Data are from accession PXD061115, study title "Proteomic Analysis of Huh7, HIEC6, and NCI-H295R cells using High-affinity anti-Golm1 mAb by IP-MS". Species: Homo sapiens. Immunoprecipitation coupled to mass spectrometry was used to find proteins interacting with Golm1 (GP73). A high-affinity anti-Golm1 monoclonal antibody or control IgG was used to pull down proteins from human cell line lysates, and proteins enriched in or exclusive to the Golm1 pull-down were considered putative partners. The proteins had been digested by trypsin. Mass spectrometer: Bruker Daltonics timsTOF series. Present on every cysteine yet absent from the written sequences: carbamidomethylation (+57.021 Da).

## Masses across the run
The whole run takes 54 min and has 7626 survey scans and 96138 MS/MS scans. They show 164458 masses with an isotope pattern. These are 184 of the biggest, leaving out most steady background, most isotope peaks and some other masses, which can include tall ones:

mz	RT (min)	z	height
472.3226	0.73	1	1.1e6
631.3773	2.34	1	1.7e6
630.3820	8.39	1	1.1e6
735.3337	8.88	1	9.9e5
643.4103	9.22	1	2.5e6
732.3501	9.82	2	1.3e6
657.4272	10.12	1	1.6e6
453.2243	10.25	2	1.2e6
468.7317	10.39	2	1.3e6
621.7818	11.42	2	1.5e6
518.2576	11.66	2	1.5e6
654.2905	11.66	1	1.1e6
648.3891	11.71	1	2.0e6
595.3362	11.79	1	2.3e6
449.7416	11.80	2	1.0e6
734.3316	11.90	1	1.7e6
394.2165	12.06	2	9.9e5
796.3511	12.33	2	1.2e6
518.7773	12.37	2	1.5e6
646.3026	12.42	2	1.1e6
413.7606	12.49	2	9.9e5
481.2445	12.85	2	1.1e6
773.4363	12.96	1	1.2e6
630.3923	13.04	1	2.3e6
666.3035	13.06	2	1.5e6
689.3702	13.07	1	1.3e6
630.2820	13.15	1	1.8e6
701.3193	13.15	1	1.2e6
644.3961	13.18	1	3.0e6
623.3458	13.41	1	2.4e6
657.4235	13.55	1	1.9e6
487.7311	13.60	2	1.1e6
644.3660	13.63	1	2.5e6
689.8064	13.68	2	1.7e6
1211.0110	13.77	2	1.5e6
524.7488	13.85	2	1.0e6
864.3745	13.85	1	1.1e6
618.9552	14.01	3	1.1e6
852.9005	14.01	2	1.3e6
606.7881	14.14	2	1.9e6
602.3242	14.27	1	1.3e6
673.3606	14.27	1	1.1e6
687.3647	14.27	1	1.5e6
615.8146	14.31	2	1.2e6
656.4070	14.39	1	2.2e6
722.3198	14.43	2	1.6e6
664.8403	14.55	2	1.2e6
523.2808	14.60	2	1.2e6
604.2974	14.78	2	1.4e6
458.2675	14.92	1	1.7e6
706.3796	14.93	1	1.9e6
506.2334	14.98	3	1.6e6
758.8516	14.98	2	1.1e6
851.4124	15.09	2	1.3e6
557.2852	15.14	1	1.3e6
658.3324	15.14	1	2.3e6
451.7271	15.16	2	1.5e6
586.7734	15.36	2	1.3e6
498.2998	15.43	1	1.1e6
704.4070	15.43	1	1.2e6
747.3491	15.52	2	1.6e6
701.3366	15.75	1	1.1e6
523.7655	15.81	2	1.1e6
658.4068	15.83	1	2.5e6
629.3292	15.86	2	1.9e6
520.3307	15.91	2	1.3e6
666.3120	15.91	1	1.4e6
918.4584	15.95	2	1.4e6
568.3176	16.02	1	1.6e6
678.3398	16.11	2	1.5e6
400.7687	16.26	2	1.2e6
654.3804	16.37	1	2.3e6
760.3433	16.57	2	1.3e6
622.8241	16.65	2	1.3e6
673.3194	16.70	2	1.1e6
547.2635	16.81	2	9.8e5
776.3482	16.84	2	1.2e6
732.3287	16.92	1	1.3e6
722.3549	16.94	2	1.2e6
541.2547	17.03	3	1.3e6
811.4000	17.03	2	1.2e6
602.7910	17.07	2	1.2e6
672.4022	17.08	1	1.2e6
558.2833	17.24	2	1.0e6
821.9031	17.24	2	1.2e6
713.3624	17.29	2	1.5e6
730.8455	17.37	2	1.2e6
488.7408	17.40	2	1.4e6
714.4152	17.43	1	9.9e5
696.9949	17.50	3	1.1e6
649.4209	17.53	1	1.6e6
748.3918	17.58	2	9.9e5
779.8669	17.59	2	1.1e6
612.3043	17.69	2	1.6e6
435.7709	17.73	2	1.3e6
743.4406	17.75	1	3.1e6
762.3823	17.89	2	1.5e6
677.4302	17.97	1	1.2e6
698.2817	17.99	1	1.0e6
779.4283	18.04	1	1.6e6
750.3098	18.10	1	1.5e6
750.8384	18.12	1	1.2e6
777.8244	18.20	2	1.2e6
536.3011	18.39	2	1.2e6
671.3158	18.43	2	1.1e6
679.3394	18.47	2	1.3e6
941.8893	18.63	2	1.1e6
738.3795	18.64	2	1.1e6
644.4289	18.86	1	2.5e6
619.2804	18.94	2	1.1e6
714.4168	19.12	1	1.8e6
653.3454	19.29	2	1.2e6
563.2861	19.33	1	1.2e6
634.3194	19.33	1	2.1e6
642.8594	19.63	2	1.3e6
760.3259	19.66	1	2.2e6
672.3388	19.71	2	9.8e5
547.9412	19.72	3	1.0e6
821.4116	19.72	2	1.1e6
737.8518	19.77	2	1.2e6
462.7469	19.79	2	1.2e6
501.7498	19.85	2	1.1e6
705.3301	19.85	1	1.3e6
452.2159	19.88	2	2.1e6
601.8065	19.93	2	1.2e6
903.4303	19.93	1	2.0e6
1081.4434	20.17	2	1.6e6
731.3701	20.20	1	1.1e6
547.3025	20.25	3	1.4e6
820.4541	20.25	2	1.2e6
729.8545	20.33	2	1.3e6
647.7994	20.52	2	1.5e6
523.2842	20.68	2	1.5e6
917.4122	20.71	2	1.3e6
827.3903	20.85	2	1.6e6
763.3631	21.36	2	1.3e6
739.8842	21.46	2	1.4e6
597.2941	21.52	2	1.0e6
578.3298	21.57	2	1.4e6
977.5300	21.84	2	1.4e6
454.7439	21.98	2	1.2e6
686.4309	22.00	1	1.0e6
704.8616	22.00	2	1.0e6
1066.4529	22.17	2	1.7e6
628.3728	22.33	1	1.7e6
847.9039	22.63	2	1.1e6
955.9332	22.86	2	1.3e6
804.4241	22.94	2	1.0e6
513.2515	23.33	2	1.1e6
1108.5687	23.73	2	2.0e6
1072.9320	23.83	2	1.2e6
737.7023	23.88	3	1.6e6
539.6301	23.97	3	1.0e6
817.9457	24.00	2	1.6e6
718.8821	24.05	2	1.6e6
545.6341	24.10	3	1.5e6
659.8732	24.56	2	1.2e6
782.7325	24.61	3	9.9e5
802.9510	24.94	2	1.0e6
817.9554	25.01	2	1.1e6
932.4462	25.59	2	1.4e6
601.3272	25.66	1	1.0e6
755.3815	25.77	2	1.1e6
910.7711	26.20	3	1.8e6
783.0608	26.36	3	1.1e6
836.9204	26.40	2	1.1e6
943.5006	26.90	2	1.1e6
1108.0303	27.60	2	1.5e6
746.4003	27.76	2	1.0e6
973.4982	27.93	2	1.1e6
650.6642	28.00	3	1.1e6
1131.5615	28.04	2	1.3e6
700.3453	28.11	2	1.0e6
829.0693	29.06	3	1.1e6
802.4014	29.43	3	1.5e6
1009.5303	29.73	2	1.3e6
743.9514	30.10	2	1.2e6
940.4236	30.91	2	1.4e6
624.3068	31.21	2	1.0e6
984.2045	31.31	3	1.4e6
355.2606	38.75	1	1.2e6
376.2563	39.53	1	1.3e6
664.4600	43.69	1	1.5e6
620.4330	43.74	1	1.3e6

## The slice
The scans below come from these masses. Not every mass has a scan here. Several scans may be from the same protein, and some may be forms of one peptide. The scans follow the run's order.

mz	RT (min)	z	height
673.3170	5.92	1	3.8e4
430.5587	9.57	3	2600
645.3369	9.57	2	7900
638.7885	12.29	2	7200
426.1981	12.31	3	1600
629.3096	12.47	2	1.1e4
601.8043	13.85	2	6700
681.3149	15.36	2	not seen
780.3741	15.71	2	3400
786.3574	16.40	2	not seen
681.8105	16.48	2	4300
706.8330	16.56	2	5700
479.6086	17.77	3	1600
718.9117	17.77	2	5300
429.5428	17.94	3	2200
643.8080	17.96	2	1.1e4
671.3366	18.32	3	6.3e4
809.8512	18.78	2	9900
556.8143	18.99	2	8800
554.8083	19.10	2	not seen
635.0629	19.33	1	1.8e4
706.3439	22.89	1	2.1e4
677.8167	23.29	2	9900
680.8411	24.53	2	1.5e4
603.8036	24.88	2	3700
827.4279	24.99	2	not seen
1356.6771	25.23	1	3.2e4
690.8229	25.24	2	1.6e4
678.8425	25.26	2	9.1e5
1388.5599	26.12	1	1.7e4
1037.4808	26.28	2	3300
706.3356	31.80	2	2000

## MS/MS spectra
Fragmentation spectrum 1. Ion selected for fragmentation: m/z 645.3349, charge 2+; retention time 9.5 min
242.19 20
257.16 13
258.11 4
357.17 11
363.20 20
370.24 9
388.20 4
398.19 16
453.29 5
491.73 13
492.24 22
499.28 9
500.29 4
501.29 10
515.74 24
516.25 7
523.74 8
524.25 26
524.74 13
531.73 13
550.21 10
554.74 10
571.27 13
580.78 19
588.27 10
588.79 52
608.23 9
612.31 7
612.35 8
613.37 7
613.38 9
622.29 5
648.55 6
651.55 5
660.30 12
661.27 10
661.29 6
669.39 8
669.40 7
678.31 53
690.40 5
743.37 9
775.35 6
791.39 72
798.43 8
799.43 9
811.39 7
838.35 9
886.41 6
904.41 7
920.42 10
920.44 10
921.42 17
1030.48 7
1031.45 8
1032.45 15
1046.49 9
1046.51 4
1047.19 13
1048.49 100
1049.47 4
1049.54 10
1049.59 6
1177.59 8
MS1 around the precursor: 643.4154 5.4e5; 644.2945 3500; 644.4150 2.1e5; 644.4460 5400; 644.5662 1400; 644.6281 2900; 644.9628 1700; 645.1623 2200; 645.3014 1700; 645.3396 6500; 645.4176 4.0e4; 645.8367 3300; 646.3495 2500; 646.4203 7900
Candidate sequences:
* IKQELGEESTR (99%)
Identified fragments: {"b2": 242.19, "internal-QE": 258.11, "y3": 363.20, "b3": 370.24, "y4": 492.24, "b4": 499.28, "y9-H2O 2+": 515.74, "y9 2+": 524.74, "y10 2+": 588.79, "y6-H2O": 660.30, "y6-NH3": 661.27, "b6": 669.39, "y6": 678.31, "y7": 791.39, "b7": 798.43, "y8": 920.44, "y9-H2O": 1030.48, "y9-NH3": 1031.45, "y9": 1048.49}

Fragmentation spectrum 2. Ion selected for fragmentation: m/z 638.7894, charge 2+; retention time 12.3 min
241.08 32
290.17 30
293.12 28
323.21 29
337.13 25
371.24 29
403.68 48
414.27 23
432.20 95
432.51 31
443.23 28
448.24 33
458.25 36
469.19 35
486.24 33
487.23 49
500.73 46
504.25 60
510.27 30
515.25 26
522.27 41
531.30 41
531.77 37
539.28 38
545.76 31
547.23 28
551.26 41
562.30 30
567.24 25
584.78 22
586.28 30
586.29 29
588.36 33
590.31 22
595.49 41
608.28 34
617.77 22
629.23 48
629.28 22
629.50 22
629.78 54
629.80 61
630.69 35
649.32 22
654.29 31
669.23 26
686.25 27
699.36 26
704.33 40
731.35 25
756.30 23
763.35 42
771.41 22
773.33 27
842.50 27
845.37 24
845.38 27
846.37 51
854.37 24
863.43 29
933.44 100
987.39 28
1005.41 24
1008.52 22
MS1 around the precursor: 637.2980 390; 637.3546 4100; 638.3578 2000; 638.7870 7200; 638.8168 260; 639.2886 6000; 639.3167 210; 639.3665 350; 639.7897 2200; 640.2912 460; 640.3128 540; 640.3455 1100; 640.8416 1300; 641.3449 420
Candidate sequences:
* EFARPEDCPR (98%)
Identified fragments: {"y3": 432.20, "b4-H2O": 486.24, "b4-NH3": 487.23, "y8 2+": 500.73, "b4": 504.25, "y4": 547.23, "precursor-H2O 2+": 629.78, "y6-NH3": 756.30, "y6": 773.33, "b7": 845.38, "b8-H2O": 987.39, "b8": 1005.41}

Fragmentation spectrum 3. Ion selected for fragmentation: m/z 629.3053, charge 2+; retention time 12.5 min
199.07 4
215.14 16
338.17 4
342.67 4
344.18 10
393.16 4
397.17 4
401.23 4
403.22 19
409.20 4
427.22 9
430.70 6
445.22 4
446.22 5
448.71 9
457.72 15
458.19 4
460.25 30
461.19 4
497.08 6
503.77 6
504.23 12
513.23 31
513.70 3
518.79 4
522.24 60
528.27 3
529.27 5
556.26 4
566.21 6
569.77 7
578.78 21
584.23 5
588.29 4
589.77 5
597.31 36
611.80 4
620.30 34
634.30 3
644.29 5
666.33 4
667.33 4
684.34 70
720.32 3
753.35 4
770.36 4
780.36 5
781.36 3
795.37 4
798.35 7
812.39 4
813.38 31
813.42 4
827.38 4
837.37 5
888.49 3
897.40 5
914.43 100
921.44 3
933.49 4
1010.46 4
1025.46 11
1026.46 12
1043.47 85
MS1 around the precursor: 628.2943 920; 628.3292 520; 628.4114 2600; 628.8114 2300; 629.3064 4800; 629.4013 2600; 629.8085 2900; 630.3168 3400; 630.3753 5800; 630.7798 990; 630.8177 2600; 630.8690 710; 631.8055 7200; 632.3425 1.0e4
Candidate sequences:
* TLETESHGLDR (99%)
Identified fragments: {"b2": 215.14, "y6 2+": 342.67, "b3": 344.18, "y3": 403.22, "b4-H2O": 427.22, "b4": 445.22, "y8-H2O 2+": 448.71, "y8 2+": 457.72, "y4": 460.25, "y9-H2O 2+": 513.23, "y9 2+": 522.24, "b5-H2O": 556.26, "y10-H2O 2+": 569.77, "y10 2+": 578.78, "y5": 597.31, "precursor-H2O 2+": 620.30, "y6-H2O": 666.33, "y6-NH3": 667.33, "y6": 684.34, "a7": 770.36, "b7-H2O": 780.36, "y7-H2O": 795.37, "b7": 798.35, "y7": 813.38, "b8-H2O": 837.37, "y8-NH3": 897.40, "y8": 914.43, "y9-H2O": 1025.46, "y9-NH3": 1026.46, "y9": 1043.47}

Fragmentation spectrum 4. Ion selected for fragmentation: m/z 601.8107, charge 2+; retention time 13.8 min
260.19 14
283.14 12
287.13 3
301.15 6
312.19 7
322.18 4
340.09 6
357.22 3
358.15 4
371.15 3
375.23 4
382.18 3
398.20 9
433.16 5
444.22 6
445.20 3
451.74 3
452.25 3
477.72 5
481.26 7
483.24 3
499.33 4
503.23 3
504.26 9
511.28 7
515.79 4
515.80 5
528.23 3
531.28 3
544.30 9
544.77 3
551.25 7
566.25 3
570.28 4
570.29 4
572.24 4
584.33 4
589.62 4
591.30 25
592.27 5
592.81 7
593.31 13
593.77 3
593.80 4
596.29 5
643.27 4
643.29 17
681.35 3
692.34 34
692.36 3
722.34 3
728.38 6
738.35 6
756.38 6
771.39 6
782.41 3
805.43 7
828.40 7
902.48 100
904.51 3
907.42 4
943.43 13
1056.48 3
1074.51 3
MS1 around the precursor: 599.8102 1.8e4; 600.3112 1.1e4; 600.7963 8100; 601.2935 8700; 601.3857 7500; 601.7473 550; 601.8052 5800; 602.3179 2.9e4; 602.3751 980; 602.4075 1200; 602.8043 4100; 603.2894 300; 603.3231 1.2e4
Candidate sequences:
* N[Deamidated]GKPITSEDIK (99%)
Identified fragments: {"y2": 260.19, "b3-H2O": 283.14, "b3": 301.15, "internal-PIT": 312.19, "y3-H2O": 357.22, "y3": 375.23, "b4": 398.20, "y8 2+": 451.74, "y4": 504.26, "b5": 511.28, "y9 2+": 515.79, "y10 2+": 544.30, "y5": 591.30, "precursor-H2O 2+": 592.81, "precursor-NH3 2+": 593.31, "internal-PITSED": 643.29, "b7-H2O": 681.35, "y6": 692.34, "y7": 805.43, "b8": 828.40, "y8": 902.48, "b9": 943.43}

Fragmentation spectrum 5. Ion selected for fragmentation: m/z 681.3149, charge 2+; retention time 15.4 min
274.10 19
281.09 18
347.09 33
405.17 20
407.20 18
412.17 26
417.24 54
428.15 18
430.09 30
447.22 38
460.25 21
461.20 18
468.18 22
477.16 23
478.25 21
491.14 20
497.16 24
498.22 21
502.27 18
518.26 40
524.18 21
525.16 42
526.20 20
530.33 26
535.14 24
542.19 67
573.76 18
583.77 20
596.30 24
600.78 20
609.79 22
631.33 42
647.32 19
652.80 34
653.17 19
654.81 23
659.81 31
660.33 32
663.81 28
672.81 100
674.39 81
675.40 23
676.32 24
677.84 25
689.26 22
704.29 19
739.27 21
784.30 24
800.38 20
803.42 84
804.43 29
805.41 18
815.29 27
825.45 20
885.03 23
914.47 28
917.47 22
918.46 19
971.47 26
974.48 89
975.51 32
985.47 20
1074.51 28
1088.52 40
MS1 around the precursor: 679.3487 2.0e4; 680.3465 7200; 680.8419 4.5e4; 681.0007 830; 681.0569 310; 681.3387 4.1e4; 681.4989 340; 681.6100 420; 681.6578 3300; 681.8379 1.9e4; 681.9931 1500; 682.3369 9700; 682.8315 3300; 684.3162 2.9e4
Candidate sequences:
* GSENGNEGSLLER (99%)
Identified fragments: {"b3": 274.10, "y3": 417.24, "b5-NH3": 428.15, "y4": 530.33, "b6-NH3": 542.19, "y11-NH3 2+": 600.78, "y12 2+": 652.80, "precursor-NH3 2+": 672.81, "y6": 674.39, "y7": 803.42, "b9-NH3": 815.29, "y8": 917.47, "y9": 974.48, "y10": 1088.52}

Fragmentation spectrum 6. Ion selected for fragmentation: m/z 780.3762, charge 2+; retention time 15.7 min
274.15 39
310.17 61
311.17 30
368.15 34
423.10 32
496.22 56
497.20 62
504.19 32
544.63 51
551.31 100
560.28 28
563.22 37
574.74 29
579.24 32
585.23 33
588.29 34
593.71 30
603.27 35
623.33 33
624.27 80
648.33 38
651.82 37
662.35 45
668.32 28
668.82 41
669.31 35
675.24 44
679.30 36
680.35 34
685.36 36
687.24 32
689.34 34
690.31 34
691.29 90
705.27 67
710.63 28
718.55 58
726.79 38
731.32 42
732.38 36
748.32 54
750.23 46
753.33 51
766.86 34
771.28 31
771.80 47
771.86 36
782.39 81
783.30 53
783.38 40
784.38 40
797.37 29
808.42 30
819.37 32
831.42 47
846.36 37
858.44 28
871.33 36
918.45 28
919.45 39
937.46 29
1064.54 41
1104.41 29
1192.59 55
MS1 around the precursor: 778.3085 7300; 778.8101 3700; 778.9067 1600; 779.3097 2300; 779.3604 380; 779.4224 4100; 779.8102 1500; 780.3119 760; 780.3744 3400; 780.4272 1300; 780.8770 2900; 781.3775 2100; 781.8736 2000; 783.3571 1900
Candidate sequences:
* [Gln->pyro-Glu]-QQQQQQQEQLYK (99%)
Identified fragments: {"y2": 310.17, "b3": 368.15, "b4": 496.22, "y4": 551.31, "y9-NH3 2+": 588.29, "b5": 624.27, "y10-H2O 2+": 651.82, "y5-H2O": 662.35, "precursor-NH3 2+": 771.86, "y6": 808.42, "y7-H2O": 918.45, "y7-NH3": 919.45, "y8": 1064.54, "y9": 1192.59}

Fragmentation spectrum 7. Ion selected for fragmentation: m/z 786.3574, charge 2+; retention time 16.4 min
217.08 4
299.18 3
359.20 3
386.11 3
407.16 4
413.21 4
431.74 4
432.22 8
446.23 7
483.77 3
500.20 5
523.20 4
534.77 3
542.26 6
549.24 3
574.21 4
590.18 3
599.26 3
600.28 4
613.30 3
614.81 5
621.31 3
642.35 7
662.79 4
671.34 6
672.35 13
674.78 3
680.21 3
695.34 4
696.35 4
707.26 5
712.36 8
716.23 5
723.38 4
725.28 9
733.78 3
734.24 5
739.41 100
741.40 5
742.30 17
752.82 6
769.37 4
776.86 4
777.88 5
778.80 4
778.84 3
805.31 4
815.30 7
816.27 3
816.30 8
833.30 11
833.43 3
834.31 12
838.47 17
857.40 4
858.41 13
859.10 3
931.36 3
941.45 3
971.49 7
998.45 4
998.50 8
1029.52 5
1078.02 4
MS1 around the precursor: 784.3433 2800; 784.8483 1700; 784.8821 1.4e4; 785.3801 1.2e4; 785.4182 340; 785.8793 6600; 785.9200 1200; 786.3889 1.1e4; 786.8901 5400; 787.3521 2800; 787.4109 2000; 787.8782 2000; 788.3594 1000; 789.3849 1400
Candidate sequences:
* SEDQNCVPPLQER (99%)
Identified fragments: {"b2": 217.08, "y3": 432.22, "b5": 574.21, "y5": 642.35, "b6-H2O": 716.23, "b6": 734.24, "y6": 739.41, "a7": 805.31, "b7-H2O": 815.30, "b7-NH3": 816.27, "b7": 833.30, "y7": 838.47, "y8": 998.50}
Further peaks fit a co-eluting peptide: ADLNQGIGEPQSPSR (2+, m/z 784.88): y3 359.20, y4 446.23, b5 542.26, y6 671.34, b7 712.36

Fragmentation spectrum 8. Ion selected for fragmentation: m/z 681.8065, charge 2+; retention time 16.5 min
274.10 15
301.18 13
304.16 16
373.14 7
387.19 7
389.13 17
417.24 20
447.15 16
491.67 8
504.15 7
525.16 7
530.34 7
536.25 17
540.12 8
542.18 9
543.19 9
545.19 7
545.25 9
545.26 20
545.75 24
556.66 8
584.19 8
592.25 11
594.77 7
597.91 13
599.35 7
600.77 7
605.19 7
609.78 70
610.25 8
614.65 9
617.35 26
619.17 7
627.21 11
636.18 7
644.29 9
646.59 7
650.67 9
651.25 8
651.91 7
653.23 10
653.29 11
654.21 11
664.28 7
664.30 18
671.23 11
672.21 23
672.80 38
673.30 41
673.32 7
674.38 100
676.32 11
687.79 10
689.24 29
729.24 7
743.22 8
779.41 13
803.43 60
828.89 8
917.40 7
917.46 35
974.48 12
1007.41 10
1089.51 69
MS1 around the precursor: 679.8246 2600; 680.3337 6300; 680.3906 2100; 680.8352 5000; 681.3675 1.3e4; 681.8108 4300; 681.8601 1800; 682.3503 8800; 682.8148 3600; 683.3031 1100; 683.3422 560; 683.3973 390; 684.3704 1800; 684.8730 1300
Relative to scan 5, this peptide measures about 0.98 Da heavier. Shared peaks include scan 5's b3, y3, y6, y7, y8 and y9. Moved by the same mass, divided by the ion's charge: that scan's y10 to 1089.51, y12 2+ to 653.29.
Candidate sequences:
* GSEN[Deamidated]GNEGSLLER (99%)
Identified fragments: {"b3": 274.10, "y2": 304.16, "internal-EGSL": 387.19, "b4": 389.13, "y3": 417.24, "y10-H2O 2+": 536.25, "b6-H2O": 542.18, "y10 2+": 545.26, "y5-H2O": 599.35, "y11-H2O 2+": 600.77, "y11 2+": 609.78, "y5": 617.35, "y12-H2O 2+": 644.29, "y12 2+": 653.29, "b7-H2O": 671.23, "b7-NH3": 672.21, "precursor-H2O 2+": 672.80, "precursor-NH3 2+": 673.30, "y6": 674.38, "b7": 689.24, "b8-NH3": 729.24, "y7": 803.43, "y8": 917.46, "y9": 974.48, "y10": 1089.51}

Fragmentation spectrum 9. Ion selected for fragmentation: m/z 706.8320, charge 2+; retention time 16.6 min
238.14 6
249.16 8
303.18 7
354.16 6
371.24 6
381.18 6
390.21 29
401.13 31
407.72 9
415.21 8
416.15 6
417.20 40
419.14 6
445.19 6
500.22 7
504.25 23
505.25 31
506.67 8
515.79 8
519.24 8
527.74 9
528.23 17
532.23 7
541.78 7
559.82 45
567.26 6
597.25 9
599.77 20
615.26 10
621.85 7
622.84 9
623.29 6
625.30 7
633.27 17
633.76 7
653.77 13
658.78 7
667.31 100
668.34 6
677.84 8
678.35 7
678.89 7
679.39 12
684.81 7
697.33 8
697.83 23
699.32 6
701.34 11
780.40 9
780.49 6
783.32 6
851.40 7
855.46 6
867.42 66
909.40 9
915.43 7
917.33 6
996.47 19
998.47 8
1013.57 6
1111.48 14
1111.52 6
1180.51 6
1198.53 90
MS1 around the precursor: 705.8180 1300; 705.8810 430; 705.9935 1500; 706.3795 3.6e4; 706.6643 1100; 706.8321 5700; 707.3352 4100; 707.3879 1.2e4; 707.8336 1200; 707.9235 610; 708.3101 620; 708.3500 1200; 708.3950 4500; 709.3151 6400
Candidate sequences:
* TLSDESIYNSQR (99%)
Identified fragments: {"y2": 303.18, "y3": 390.21, "b4": 417.20, "internal-SDES": 419.14, "internal-LSDE": 445.19, "y4": 504.25, "b5-H2O": 528.23, "y10 2+": 599.77, "b6-H2O": 615.26, "b6": 633.27, "y5": 667.31, "precursor-H2O 2+": 697.83, "y6": 780.40, "y7": 867.42, "b8": 909.40, "y8": 996.47, "y9": 1111.48, "y10-H2O": 1180.51, "y10": 1198.53}

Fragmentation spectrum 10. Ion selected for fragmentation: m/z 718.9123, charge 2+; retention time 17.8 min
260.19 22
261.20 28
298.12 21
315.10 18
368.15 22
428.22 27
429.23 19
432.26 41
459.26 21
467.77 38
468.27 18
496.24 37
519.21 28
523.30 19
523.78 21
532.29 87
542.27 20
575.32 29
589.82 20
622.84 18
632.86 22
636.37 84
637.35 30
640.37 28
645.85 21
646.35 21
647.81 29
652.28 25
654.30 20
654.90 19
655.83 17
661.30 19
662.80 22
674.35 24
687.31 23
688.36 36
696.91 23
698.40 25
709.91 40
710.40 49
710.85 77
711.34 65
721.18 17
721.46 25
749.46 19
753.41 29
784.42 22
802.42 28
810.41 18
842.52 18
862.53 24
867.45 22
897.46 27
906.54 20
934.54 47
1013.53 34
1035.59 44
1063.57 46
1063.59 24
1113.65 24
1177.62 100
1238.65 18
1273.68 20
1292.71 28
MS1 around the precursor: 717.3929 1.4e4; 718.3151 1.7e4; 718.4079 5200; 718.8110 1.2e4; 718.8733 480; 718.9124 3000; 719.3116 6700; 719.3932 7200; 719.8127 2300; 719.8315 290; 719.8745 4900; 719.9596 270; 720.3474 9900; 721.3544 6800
Candidate sequences:
* APRPTIINAENLK (99%)
Identified fragments: {"y2": 260.19, "b8 2+": 432.26, "b9-NH3 2+": 459.26, "b9 2+": 467.77, "b5": 523.30, "b10-NH3 2+": 523.78, "b10 2+": 532.29, "b6": 636.37, "b12-NH3 2+": 637.35, "y6": 688.36, "precursor-H2O 2+": 709.91, "precursor-NH3 2+": 710.40, "b7": 749.46, "y7-NH3": 784.42, "a9": 906.54, "b9": 934.54, "a10": 1035.59, "b10": 1063.59, "b11": 1177.62, "b12-NH3": 1273.68}

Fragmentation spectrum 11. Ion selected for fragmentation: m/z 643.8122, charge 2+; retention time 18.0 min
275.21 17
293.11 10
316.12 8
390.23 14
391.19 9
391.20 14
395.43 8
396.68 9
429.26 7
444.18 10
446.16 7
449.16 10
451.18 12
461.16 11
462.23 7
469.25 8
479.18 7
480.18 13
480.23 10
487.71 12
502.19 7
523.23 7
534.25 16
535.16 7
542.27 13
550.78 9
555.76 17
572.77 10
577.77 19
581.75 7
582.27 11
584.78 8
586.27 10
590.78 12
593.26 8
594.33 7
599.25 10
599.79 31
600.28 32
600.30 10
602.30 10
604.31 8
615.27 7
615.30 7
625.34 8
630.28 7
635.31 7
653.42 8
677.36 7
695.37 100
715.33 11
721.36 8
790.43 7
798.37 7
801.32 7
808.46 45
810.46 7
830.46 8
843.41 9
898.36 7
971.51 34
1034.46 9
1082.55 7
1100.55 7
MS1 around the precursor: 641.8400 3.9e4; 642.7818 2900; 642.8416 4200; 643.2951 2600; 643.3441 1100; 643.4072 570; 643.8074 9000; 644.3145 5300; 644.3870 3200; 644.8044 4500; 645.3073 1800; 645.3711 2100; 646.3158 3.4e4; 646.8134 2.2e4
Candidate sequences:
* GEEYLSAFDKK (99%)
Identified fragments: {"y2": 275.21, "b3": 316.12, "y3": 390.23, "internal-FDK": 391.20, "a4": 451.18, "b4-H2O": 461.16, "internal-AFDK": 462.23, "b4": 479.18, "y9-NH3 2+": 542.27, "y9 2+": 550.78, "y10 2+": 615.30, "precursor-NH3 2+": 635.31, "y6-H2O": 677.36, "y6": 695.37, "y7-H2O": 790.43, "y7": 808.46, "y8": 971.51, "y9-H2O": 1082.55, "y9": 1100.55}

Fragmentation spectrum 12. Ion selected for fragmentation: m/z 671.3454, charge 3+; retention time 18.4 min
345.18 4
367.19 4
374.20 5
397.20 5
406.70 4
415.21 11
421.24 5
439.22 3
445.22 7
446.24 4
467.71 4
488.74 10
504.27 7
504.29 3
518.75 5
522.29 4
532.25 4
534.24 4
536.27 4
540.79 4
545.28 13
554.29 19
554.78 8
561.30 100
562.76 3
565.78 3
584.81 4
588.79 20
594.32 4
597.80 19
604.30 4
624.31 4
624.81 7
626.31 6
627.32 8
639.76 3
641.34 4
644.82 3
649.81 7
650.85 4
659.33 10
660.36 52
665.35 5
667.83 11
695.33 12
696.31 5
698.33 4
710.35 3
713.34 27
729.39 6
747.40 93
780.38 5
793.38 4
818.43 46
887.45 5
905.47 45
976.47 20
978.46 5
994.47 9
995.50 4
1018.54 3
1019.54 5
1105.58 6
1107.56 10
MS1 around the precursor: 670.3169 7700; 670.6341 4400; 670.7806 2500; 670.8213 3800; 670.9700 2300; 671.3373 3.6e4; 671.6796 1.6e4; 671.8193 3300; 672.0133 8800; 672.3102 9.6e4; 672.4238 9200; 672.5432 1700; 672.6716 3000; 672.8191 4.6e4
Candidate sequences: unknown

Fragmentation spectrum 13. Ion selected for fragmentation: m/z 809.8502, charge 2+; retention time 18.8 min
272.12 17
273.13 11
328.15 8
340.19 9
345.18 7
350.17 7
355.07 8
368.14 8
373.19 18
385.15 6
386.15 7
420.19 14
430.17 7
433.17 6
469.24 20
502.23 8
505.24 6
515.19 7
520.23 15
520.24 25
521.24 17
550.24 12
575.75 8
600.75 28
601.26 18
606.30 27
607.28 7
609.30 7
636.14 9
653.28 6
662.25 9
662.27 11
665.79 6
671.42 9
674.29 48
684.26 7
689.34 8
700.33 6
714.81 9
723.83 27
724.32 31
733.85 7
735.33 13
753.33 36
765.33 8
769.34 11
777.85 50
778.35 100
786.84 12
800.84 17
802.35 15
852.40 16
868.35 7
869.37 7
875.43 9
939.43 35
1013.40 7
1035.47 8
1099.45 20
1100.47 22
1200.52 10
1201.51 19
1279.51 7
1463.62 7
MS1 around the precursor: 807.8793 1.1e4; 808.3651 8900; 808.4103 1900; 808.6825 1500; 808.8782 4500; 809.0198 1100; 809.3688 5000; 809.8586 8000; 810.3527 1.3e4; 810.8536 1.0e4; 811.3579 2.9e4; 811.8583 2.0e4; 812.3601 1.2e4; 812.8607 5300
Candidate sequences:
* GDVFTCSVM[Oxidation]HEALH (99%)
Identified fragments: {"b3": 272.12, "y3": 340.19, "y4": 469.24, "b5-H2O": 502.23, "b5": 520.24, "y9 2+": 550.24, "y10 2+": 600.75, "y5": 606.30, "b6-H2O": 662.27, "y11 2+": 674.29, "y12-H2O 2+": 714.81, "y12 2+": 723.83, "y6-H2O": 735.33, "y6": 753.33, "precursor-CH4SO 2+": 777.85, "precursor-H2O 2+": 800.84, "y7": 852.40, "y8-CH4SO": 875.43, "y8": 939.43, "b9": 1013.40, "y9-CH4SO": 1035.47, "y9": 1099.45, "y10": 1200.52, "b11": 1279.51, "b13": 1463.62}

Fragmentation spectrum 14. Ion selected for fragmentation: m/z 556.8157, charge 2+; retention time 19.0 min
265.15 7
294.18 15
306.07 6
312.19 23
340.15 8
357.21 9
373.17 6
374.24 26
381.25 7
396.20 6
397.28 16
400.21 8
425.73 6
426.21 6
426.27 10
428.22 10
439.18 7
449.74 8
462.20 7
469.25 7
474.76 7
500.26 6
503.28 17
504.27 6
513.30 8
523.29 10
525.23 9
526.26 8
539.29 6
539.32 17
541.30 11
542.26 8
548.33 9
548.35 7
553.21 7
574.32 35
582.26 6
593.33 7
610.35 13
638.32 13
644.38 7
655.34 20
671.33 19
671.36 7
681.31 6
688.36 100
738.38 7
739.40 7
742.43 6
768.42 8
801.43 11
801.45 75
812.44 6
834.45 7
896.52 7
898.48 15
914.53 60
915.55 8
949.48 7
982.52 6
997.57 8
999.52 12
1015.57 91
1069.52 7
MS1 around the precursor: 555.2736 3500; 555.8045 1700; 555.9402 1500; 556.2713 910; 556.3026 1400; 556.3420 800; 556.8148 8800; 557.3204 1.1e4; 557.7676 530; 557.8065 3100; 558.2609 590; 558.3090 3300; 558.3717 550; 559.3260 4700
Compared with scan 10, the neutral mass is about 324.19 Da lighter. Shared peaks include that scan's y6. Shifted by that mass: that scan's b6 to 312.19 (b3 here), b9 to 610.35 (b6 here), b10 to 739.40 (b7 here).
Candidate sequences:
* PTIINAENLK (99%)
Identified fragments: {"b3-H2O": 294.18, "b3": 312.19, "y3-NH3": 357.21, "y3": 374.24, "y4": 503.28, "b5": 539.32, "y5": 574.32, "b6-NH3": 593.33, "b6": 610.35, "y6-NH3": 671.33, "y6": 688.36, "b7": 739.40, "y7": 801.45, "y8-H2O": 896.52, "y8": 914.53, "y9-H2O": 997.57, "y9": 1015.57}

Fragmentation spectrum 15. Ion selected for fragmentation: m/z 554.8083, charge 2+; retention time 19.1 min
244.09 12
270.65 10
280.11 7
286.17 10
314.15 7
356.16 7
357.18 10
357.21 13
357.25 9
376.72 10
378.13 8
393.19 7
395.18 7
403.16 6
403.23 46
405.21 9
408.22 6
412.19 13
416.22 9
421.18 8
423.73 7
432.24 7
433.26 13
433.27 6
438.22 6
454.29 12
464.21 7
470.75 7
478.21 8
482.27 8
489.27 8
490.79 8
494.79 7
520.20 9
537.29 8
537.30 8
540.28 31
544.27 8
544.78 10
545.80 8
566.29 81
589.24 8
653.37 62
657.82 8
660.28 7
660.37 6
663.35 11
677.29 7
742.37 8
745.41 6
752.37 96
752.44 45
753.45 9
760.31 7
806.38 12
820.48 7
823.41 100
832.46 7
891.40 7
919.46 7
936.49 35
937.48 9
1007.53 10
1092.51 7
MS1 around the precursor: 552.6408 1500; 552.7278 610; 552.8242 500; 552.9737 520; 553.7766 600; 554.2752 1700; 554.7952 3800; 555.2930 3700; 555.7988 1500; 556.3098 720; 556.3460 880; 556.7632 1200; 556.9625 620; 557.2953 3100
Candidate sequences:
* ENLVLHLDR (98%)
Identified fragments: {"b2": 244.09, "y4 2+": 270.65, "b3": 357.18, "y6 2+": 376.72, "y3": 403.23, "y7 2+": 433.26, "y4": 540.28, "precursor-H2O 2+": 545.80, "y5": 653.37, "y6": 752.44}

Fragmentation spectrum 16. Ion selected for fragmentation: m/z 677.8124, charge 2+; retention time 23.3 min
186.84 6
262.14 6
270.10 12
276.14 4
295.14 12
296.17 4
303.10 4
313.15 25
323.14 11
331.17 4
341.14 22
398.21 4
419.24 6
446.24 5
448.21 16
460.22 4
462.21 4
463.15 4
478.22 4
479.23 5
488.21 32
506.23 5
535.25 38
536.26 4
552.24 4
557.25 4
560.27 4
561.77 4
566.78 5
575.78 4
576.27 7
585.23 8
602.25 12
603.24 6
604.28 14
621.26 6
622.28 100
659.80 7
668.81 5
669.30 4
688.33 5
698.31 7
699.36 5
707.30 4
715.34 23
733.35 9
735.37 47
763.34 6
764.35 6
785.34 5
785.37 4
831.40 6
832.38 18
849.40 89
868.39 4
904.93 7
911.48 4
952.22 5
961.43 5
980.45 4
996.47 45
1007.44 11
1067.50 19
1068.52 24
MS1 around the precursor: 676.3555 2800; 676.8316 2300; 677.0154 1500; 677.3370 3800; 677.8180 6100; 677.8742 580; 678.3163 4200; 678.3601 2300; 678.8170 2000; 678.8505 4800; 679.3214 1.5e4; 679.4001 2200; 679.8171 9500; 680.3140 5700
Candidate sequences:
* EGTAFNISSWDK (99%)
Identified fragments: {"y2": 262.14, "b3-H2O": 270.10, "b4-H2O": 341.14, "y3": 448.21, "b5-H2O": 488.21, "b5": 506.23, "y4": 535.25, "y10-H2O 2+": 575.78, "y10-NH3 2+": 576.27, "b6-H2O": 602.25, "b6-NH3": 603.24, "y11-H2O 2+": 604.28, "y5": 622.28, "precursor-H2O 2+": 668.81, "precursor-NH3 2+": 669.30, "b7-H2O": 715.34, "b7": 733.35, "y6": 735.37, "y7-H2O": 831.40, "y7-NH3": 832.38, "y7": 849.40, "y8": 996.47, "y9": 1067.50, "y9 13C": 1068.52}

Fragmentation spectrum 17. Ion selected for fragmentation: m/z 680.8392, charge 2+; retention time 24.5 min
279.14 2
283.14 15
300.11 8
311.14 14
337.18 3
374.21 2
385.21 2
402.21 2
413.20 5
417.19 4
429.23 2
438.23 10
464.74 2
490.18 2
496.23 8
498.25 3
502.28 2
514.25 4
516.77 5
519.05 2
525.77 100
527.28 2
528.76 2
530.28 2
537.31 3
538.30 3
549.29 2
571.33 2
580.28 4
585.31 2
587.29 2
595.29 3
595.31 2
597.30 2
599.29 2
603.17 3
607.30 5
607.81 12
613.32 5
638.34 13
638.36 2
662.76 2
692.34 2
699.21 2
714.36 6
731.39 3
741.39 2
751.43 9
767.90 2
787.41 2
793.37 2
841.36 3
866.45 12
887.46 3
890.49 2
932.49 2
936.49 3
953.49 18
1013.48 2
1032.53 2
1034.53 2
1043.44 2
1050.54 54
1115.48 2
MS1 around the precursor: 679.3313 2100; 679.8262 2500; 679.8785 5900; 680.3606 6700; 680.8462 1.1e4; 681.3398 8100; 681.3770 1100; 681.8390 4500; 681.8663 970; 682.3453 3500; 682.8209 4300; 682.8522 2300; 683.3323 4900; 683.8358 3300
Candidate sequences:
* FYPSDITVTW[Trp->Kynurenin]K (90%)
Identified fragments: {"a2": 283.14, "internal-PSD": 300.11, "b2": 311.14, "y2": 337.18, "internal-PSDI": 413.20, "internal-SDIT": 417.19, "internal-DITV": 429.23, "y3": 438.23, "internal-PSDIT": 514.25, "y9-H2O 2+": 516.77, "y9 2+": 525.77, "y4": 537.31, "y10 2+": 607.30, "internal-PSDITV": 613.32, "y5": 638.34, "y6": 751.43, "y7": 866.45, "y8": 953.49, "y9-H2O": 1032.53, "y9": 1050.54}

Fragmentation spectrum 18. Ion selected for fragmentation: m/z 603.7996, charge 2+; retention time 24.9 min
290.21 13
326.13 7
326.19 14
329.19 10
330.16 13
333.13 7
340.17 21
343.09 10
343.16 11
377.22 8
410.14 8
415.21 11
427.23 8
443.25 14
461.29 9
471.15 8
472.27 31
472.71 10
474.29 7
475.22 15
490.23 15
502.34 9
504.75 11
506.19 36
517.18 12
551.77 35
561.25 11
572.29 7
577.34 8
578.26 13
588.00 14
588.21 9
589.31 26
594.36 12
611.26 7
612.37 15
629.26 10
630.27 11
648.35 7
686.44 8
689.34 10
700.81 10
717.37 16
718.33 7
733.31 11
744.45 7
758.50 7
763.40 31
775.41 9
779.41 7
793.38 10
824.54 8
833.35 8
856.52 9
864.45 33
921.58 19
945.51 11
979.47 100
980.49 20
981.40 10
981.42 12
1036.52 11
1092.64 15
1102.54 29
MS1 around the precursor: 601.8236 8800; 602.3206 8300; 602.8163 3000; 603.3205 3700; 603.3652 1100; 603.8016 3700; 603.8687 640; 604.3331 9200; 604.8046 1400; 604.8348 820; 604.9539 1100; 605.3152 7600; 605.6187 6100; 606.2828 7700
Candidate sequences:
* NLDFQDVLDK (99%)
Identified fragments: {"b3-NH3": 326.13, "b3": 343.16, "y4": 474.29, "b4": 490.23, "internal-DFQD": 506.19, "y5-NH3": 572.29, "y5": 589.31, "y6": 717.37, "b6": 733.31, "y7": 864.45, "y8": 979.47}

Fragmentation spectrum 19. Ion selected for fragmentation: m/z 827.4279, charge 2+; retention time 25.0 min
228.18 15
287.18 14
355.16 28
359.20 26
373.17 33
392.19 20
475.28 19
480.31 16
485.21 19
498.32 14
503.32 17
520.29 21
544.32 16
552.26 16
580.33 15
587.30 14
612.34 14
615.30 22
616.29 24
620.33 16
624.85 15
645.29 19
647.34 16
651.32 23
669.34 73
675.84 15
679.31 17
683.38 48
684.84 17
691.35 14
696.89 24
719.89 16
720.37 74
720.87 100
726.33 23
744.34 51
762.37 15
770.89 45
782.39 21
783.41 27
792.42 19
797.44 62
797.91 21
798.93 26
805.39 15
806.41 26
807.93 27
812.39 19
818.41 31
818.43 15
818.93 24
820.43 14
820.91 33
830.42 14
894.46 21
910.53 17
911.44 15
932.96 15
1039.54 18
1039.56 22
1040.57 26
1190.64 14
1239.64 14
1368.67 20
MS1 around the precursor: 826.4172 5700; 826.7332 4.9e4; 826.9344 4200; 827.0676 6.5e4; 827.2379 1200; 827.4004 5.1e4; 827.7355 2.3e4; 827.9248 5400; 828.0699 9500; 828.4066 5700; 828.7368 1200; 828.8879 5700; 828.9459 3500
Candidate sequences:
* LTAEAEELKPFFMK (99%)
Identified fragments: {"internal-TAEA": 373.17, "internal-PFF": 392.19, "y8 2+": 520.29, "a6": 587.30, "b6": 615.30, "y10 2+": 620.33, "y5": 669.34, "y11-H2O 2+": 675.84, "y11 2+": 684.84, "y12 2+": 720.37, "y12 2+ 13C": 720.87, "b7-H2O": 726.33, "b7": 744.34, "y13-NH3 2+": 762.37, "y13 2+": 770.89, "y6": 797.44, "precursor-H2O 2+": 818.43, "precursor-NH3 2+": 818.93, "y7": 910.53, "y8": 1039.56, "y8 13C": 1040.57, "y10": 1239.64, "y11": 1368.67}

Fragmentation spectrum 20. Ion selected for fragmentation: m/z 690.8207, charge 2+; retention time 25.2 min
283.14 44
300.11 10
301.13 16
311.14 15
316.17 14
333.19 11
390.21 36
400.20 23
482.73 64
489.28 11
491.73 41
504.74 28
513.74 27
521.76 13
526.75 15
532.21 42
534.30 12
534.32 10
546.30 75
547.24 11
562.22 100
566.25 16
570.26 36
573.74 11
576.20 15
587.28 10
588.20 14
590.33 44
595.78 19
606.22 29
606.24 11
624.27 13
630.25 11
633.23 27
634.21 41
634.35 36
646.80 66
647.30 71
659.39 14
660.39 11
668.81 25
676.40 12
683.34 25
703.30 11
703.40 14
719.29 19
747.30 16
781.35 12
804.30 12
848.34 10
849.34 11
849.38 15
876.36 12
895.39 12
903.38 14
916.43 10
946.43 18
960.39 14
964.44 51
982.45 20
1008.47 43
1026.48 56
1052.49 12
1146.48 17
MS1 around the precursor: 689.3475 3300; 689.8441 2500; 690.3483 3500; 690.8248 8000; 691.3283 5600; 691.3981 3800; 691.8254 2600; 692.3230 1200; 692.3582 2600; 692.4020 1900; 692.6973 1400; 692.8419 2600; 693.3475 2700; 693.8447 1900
Candidate sequences:
* FYPSDITVTWK, carrying an aluminium ion in place of three protons (+23.958 Da) at an undetermined site (40%)
Identified fragments: {"a2": 283.14, "b2": 311.14, "y2-NH3": 316.17, "y2": 333.19, "y9-H2O 2+": 526.75, "a5": 606.22, "b5": 634.21, "y5": 634.35, "a6": 719.29, "b6": 747.30, "b7": 848.34, "y9-H2O": 1052.49}

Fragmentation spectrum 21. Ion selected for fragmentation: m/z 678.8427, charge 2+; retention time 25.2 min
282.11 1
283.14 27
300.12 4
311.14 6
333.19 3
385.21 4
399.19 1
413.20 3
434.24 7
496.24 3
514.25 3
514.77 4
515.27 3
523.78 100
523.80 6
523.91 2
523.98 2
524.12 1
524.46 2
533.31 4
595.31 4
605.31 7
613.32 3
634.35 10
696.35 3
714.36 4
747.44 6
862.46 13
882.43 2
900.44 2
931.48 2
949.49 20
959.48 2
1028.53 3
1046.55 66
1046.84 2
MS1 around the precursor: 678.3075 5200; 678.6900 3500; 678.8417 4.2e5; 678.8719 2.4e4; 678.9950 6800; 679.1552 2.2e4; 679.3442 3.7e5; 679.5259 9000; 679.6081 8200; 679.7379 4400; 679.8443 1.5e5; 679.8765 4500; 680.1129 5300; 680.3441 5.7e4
Relative to scan 17, this peptide measures about 3.99 Da lighter. Shared peaks include scan 17's b2. Moved by the same mass: scan 17's y2 to 333.19, y3 to 434.24, y4 to 533.31, y5 to 634.35, y6 to 747.44.
Candidate sequences:
* FYPSDITVTWK (99%)
Identified fragments: {"internal-PSD-H2O": 282.11, "a2": 283.14, "internal-PSD": 300.12, "b2": 311.14, "y2": 333.19, "internal-PSDI": 413.20, "y3": 434.24, "internal-PSDIT": 514.25, "y9-H2O 2+": 514.77, "y9-NH3 2+": 515.27, "y9 2+": 523.78, "y4": 533.31, "y10 2+": 605.31, "internal-PSDITV": 613.32, "y5": 634.35, "y6": 747.44, "y7": 862.46, "y8-H2O": 931.48, "y8": 949.49, "y9-H2O": 1028.53, "y9": 1046.55}

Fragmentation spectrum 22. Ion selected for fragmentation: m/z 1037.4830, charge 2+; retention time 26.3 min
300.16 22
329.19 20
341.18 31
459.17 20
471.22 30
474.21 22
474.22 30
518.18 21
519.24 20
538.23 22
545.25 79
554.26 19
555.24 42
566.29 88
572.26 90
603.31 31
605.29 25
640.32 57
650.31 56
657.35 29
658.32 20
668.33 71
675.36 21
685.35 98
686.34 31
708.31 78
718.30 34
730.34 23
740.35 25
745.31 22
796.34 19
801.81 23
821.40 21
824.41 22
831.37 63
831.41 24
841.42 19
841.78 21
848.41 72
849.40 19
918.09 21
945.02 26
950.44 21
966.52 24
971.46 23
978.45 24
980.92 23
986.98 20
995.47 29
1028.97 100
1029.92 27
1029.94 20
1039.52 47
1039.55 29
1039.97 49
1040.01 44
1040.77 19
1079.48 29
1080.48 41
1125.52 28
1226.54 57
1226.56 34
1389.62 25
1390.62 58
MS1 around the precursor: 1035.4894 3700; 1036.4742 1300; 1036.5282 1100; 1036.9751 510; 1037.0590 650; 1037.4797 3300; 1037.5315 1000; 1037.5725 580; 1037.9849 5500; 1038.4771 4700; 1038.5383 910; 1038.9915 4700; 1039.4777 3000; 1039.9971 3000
Candidate sequences:
* LTNENLYFEELYADDPK (99%)
Identified fragments: {"b3": 329.19, "y3-H2O": 341.18, "internal-NENL": 471.22, "y4": 474.22, "internal-FEEL": 519.24, "y5": 545.25, "b5-H2O": 554.26, "b5-NH3": 555.24, "b5": 572.26, "a6": 657.35, "b6-NH3": 668.33, "b6": 685.35, "y6": 708.31, "y7": 821.40, "b7-NH3": 831.37, "b7": 848.41, "y8": 950.44, "b8-NH3": 978.45, "y16 2+": 980.92, "b8": 995.47, "precursor-NH3 2+": 1028.97, "y9": 1079.48, "y10": 1226.56, "y11": 1389.62}

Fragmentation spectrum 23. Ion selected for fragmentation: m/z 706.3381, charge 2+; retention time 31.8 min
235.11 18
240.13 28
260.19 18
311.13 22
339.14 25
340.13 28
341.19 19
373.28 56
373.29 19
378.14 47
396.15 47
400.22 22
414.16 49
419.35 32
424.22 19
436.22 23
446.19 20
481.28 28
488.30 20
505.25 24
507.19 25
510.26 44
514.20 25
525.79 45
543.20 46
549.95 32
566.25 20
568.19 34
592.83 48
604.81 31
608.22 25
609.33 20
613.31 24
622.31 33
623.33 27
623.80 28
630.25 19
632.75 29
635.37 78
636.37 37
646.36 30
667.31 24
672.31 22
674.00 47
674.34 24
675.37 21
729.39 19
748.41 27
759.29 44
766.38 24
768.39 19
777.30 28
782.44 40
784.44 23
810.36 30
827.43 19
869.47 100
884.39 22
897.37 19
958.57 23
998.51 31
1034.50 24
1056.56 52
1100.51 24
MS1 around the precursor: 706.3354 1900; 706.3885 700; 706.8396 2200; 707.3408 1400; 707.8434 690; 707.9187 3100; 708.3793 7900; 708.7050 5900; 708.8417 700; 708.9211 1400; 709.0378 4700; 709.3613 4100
Candidate sequences:
* [Gln->pyro-Glu]-QGTSGESFFDLLK (99%)
Identified fragments: {"y2": 260.19, "y3": 373.28, "b5-H2O": 396.15, "b5": 414.16, "y4": 488.30, "b6": 543.20, "y11-H2O 2+": 613.31, "y11 2+": 622.31, "y5": 635.37, "b8-H2O": 759.29, "b8": 777.30, "y6": 782.44, "y7": 869.47, "y8": 998.51}

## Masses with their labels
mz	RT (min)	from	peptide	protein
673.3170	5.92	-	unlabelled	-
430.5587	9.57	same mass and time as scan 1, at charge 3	IKQELGEESTR	PRRC2B
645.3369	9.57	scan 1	IKQELGEESTR	PRRC2B
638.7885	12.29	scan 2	EFARPEDCPR	PRRC2B
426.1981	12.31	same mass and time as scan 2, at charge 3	EFARPEDCPR	PRRC2B
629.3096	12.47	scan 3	TLETESHGLDR	SIPA1L1
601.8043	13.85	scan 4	N[Deamidated]GKPITSEDIK	PFKM
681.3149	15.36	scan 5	GSENGNEGSLLER	PRRC2B
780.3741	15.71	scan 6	[Gln->pyro-Glu]-QQQQQQQEQLYK	PRRC2B
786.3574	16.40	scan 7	SEDQNCVPPLQER	PRRC2B
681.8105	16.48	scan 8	GSEN[Deamidated]GNEGSLLER	PRRC2B
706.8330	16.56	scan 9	TLSDESIYNSQR	SIPA1L1
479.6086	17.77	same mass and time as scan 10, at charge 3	APRPTIINAENLK	PRRC2B
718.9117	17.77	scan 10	APRPTIINAENLK	PRRC2B
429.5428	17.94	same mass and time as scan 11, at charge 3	GEEYLSAFDKK	PRRC2B
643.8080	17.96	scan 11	GEEYLSAFDKK	PRRC2B
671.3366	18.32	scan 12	unlabelled	-
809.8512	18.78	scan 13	GDVFTCSVM[Oxidation]HEALH	-
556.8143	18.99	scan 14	PTIINAENLK	PRRC2B
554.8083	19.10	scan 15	ENLVLHLDR	SIPA1L1
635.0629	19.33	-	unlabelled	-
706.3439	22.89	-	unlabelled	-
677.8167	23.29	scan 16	EGTAFNISSWDK	PRRC2B
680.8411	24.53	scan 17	FYPSDITVTW[Trp->Kynurenin]K	-
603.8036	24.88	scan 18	NLDFQDVLDK	RTCB
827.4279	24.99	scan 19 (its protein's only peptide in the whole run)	LTAEAEELKPFFMK	SOAT1 (rests on one peptide)
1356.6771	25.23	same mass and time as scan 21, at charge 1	FYPSDITVTWK	-
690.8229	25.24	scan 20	FYPSDITVTWK with an aluminium ion in place of three protons (+23.958 Da); the site is not settled (only a guess)	-
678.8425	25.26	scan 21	FYPSDITVTWK	-
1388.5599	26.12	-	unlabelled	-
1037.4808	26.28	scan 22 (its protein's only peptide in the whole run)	LTNENLYFEELYADDPK	MYO5A (rests on one peptide)
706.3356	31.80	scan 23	[Gln->pyro-Glu]-QGTSGESFFDLLK	SIPA1L1

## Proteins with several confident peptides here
- Scans 1, 2, 5, 6, 7, 8, 10, 11, 14 and 16: 9 peptides of Protein PRRC2B (PRRC2B, Q5JSZ5). These scans cover residues 347-359, 631-642, 721-733, 801-811, 893-904, 962-972, 1114-1123 and 1152-1164 of its 2229 residues.
- Scans 3, 9, 15 and 23: 4 peptides of Signal-induced proliferation-associated 1-like protein 1 (SIPA1L1, O43166). These scans cover residues 215-227, 468-476, 1376-1386 and 1583-1594 of its 1804 residues.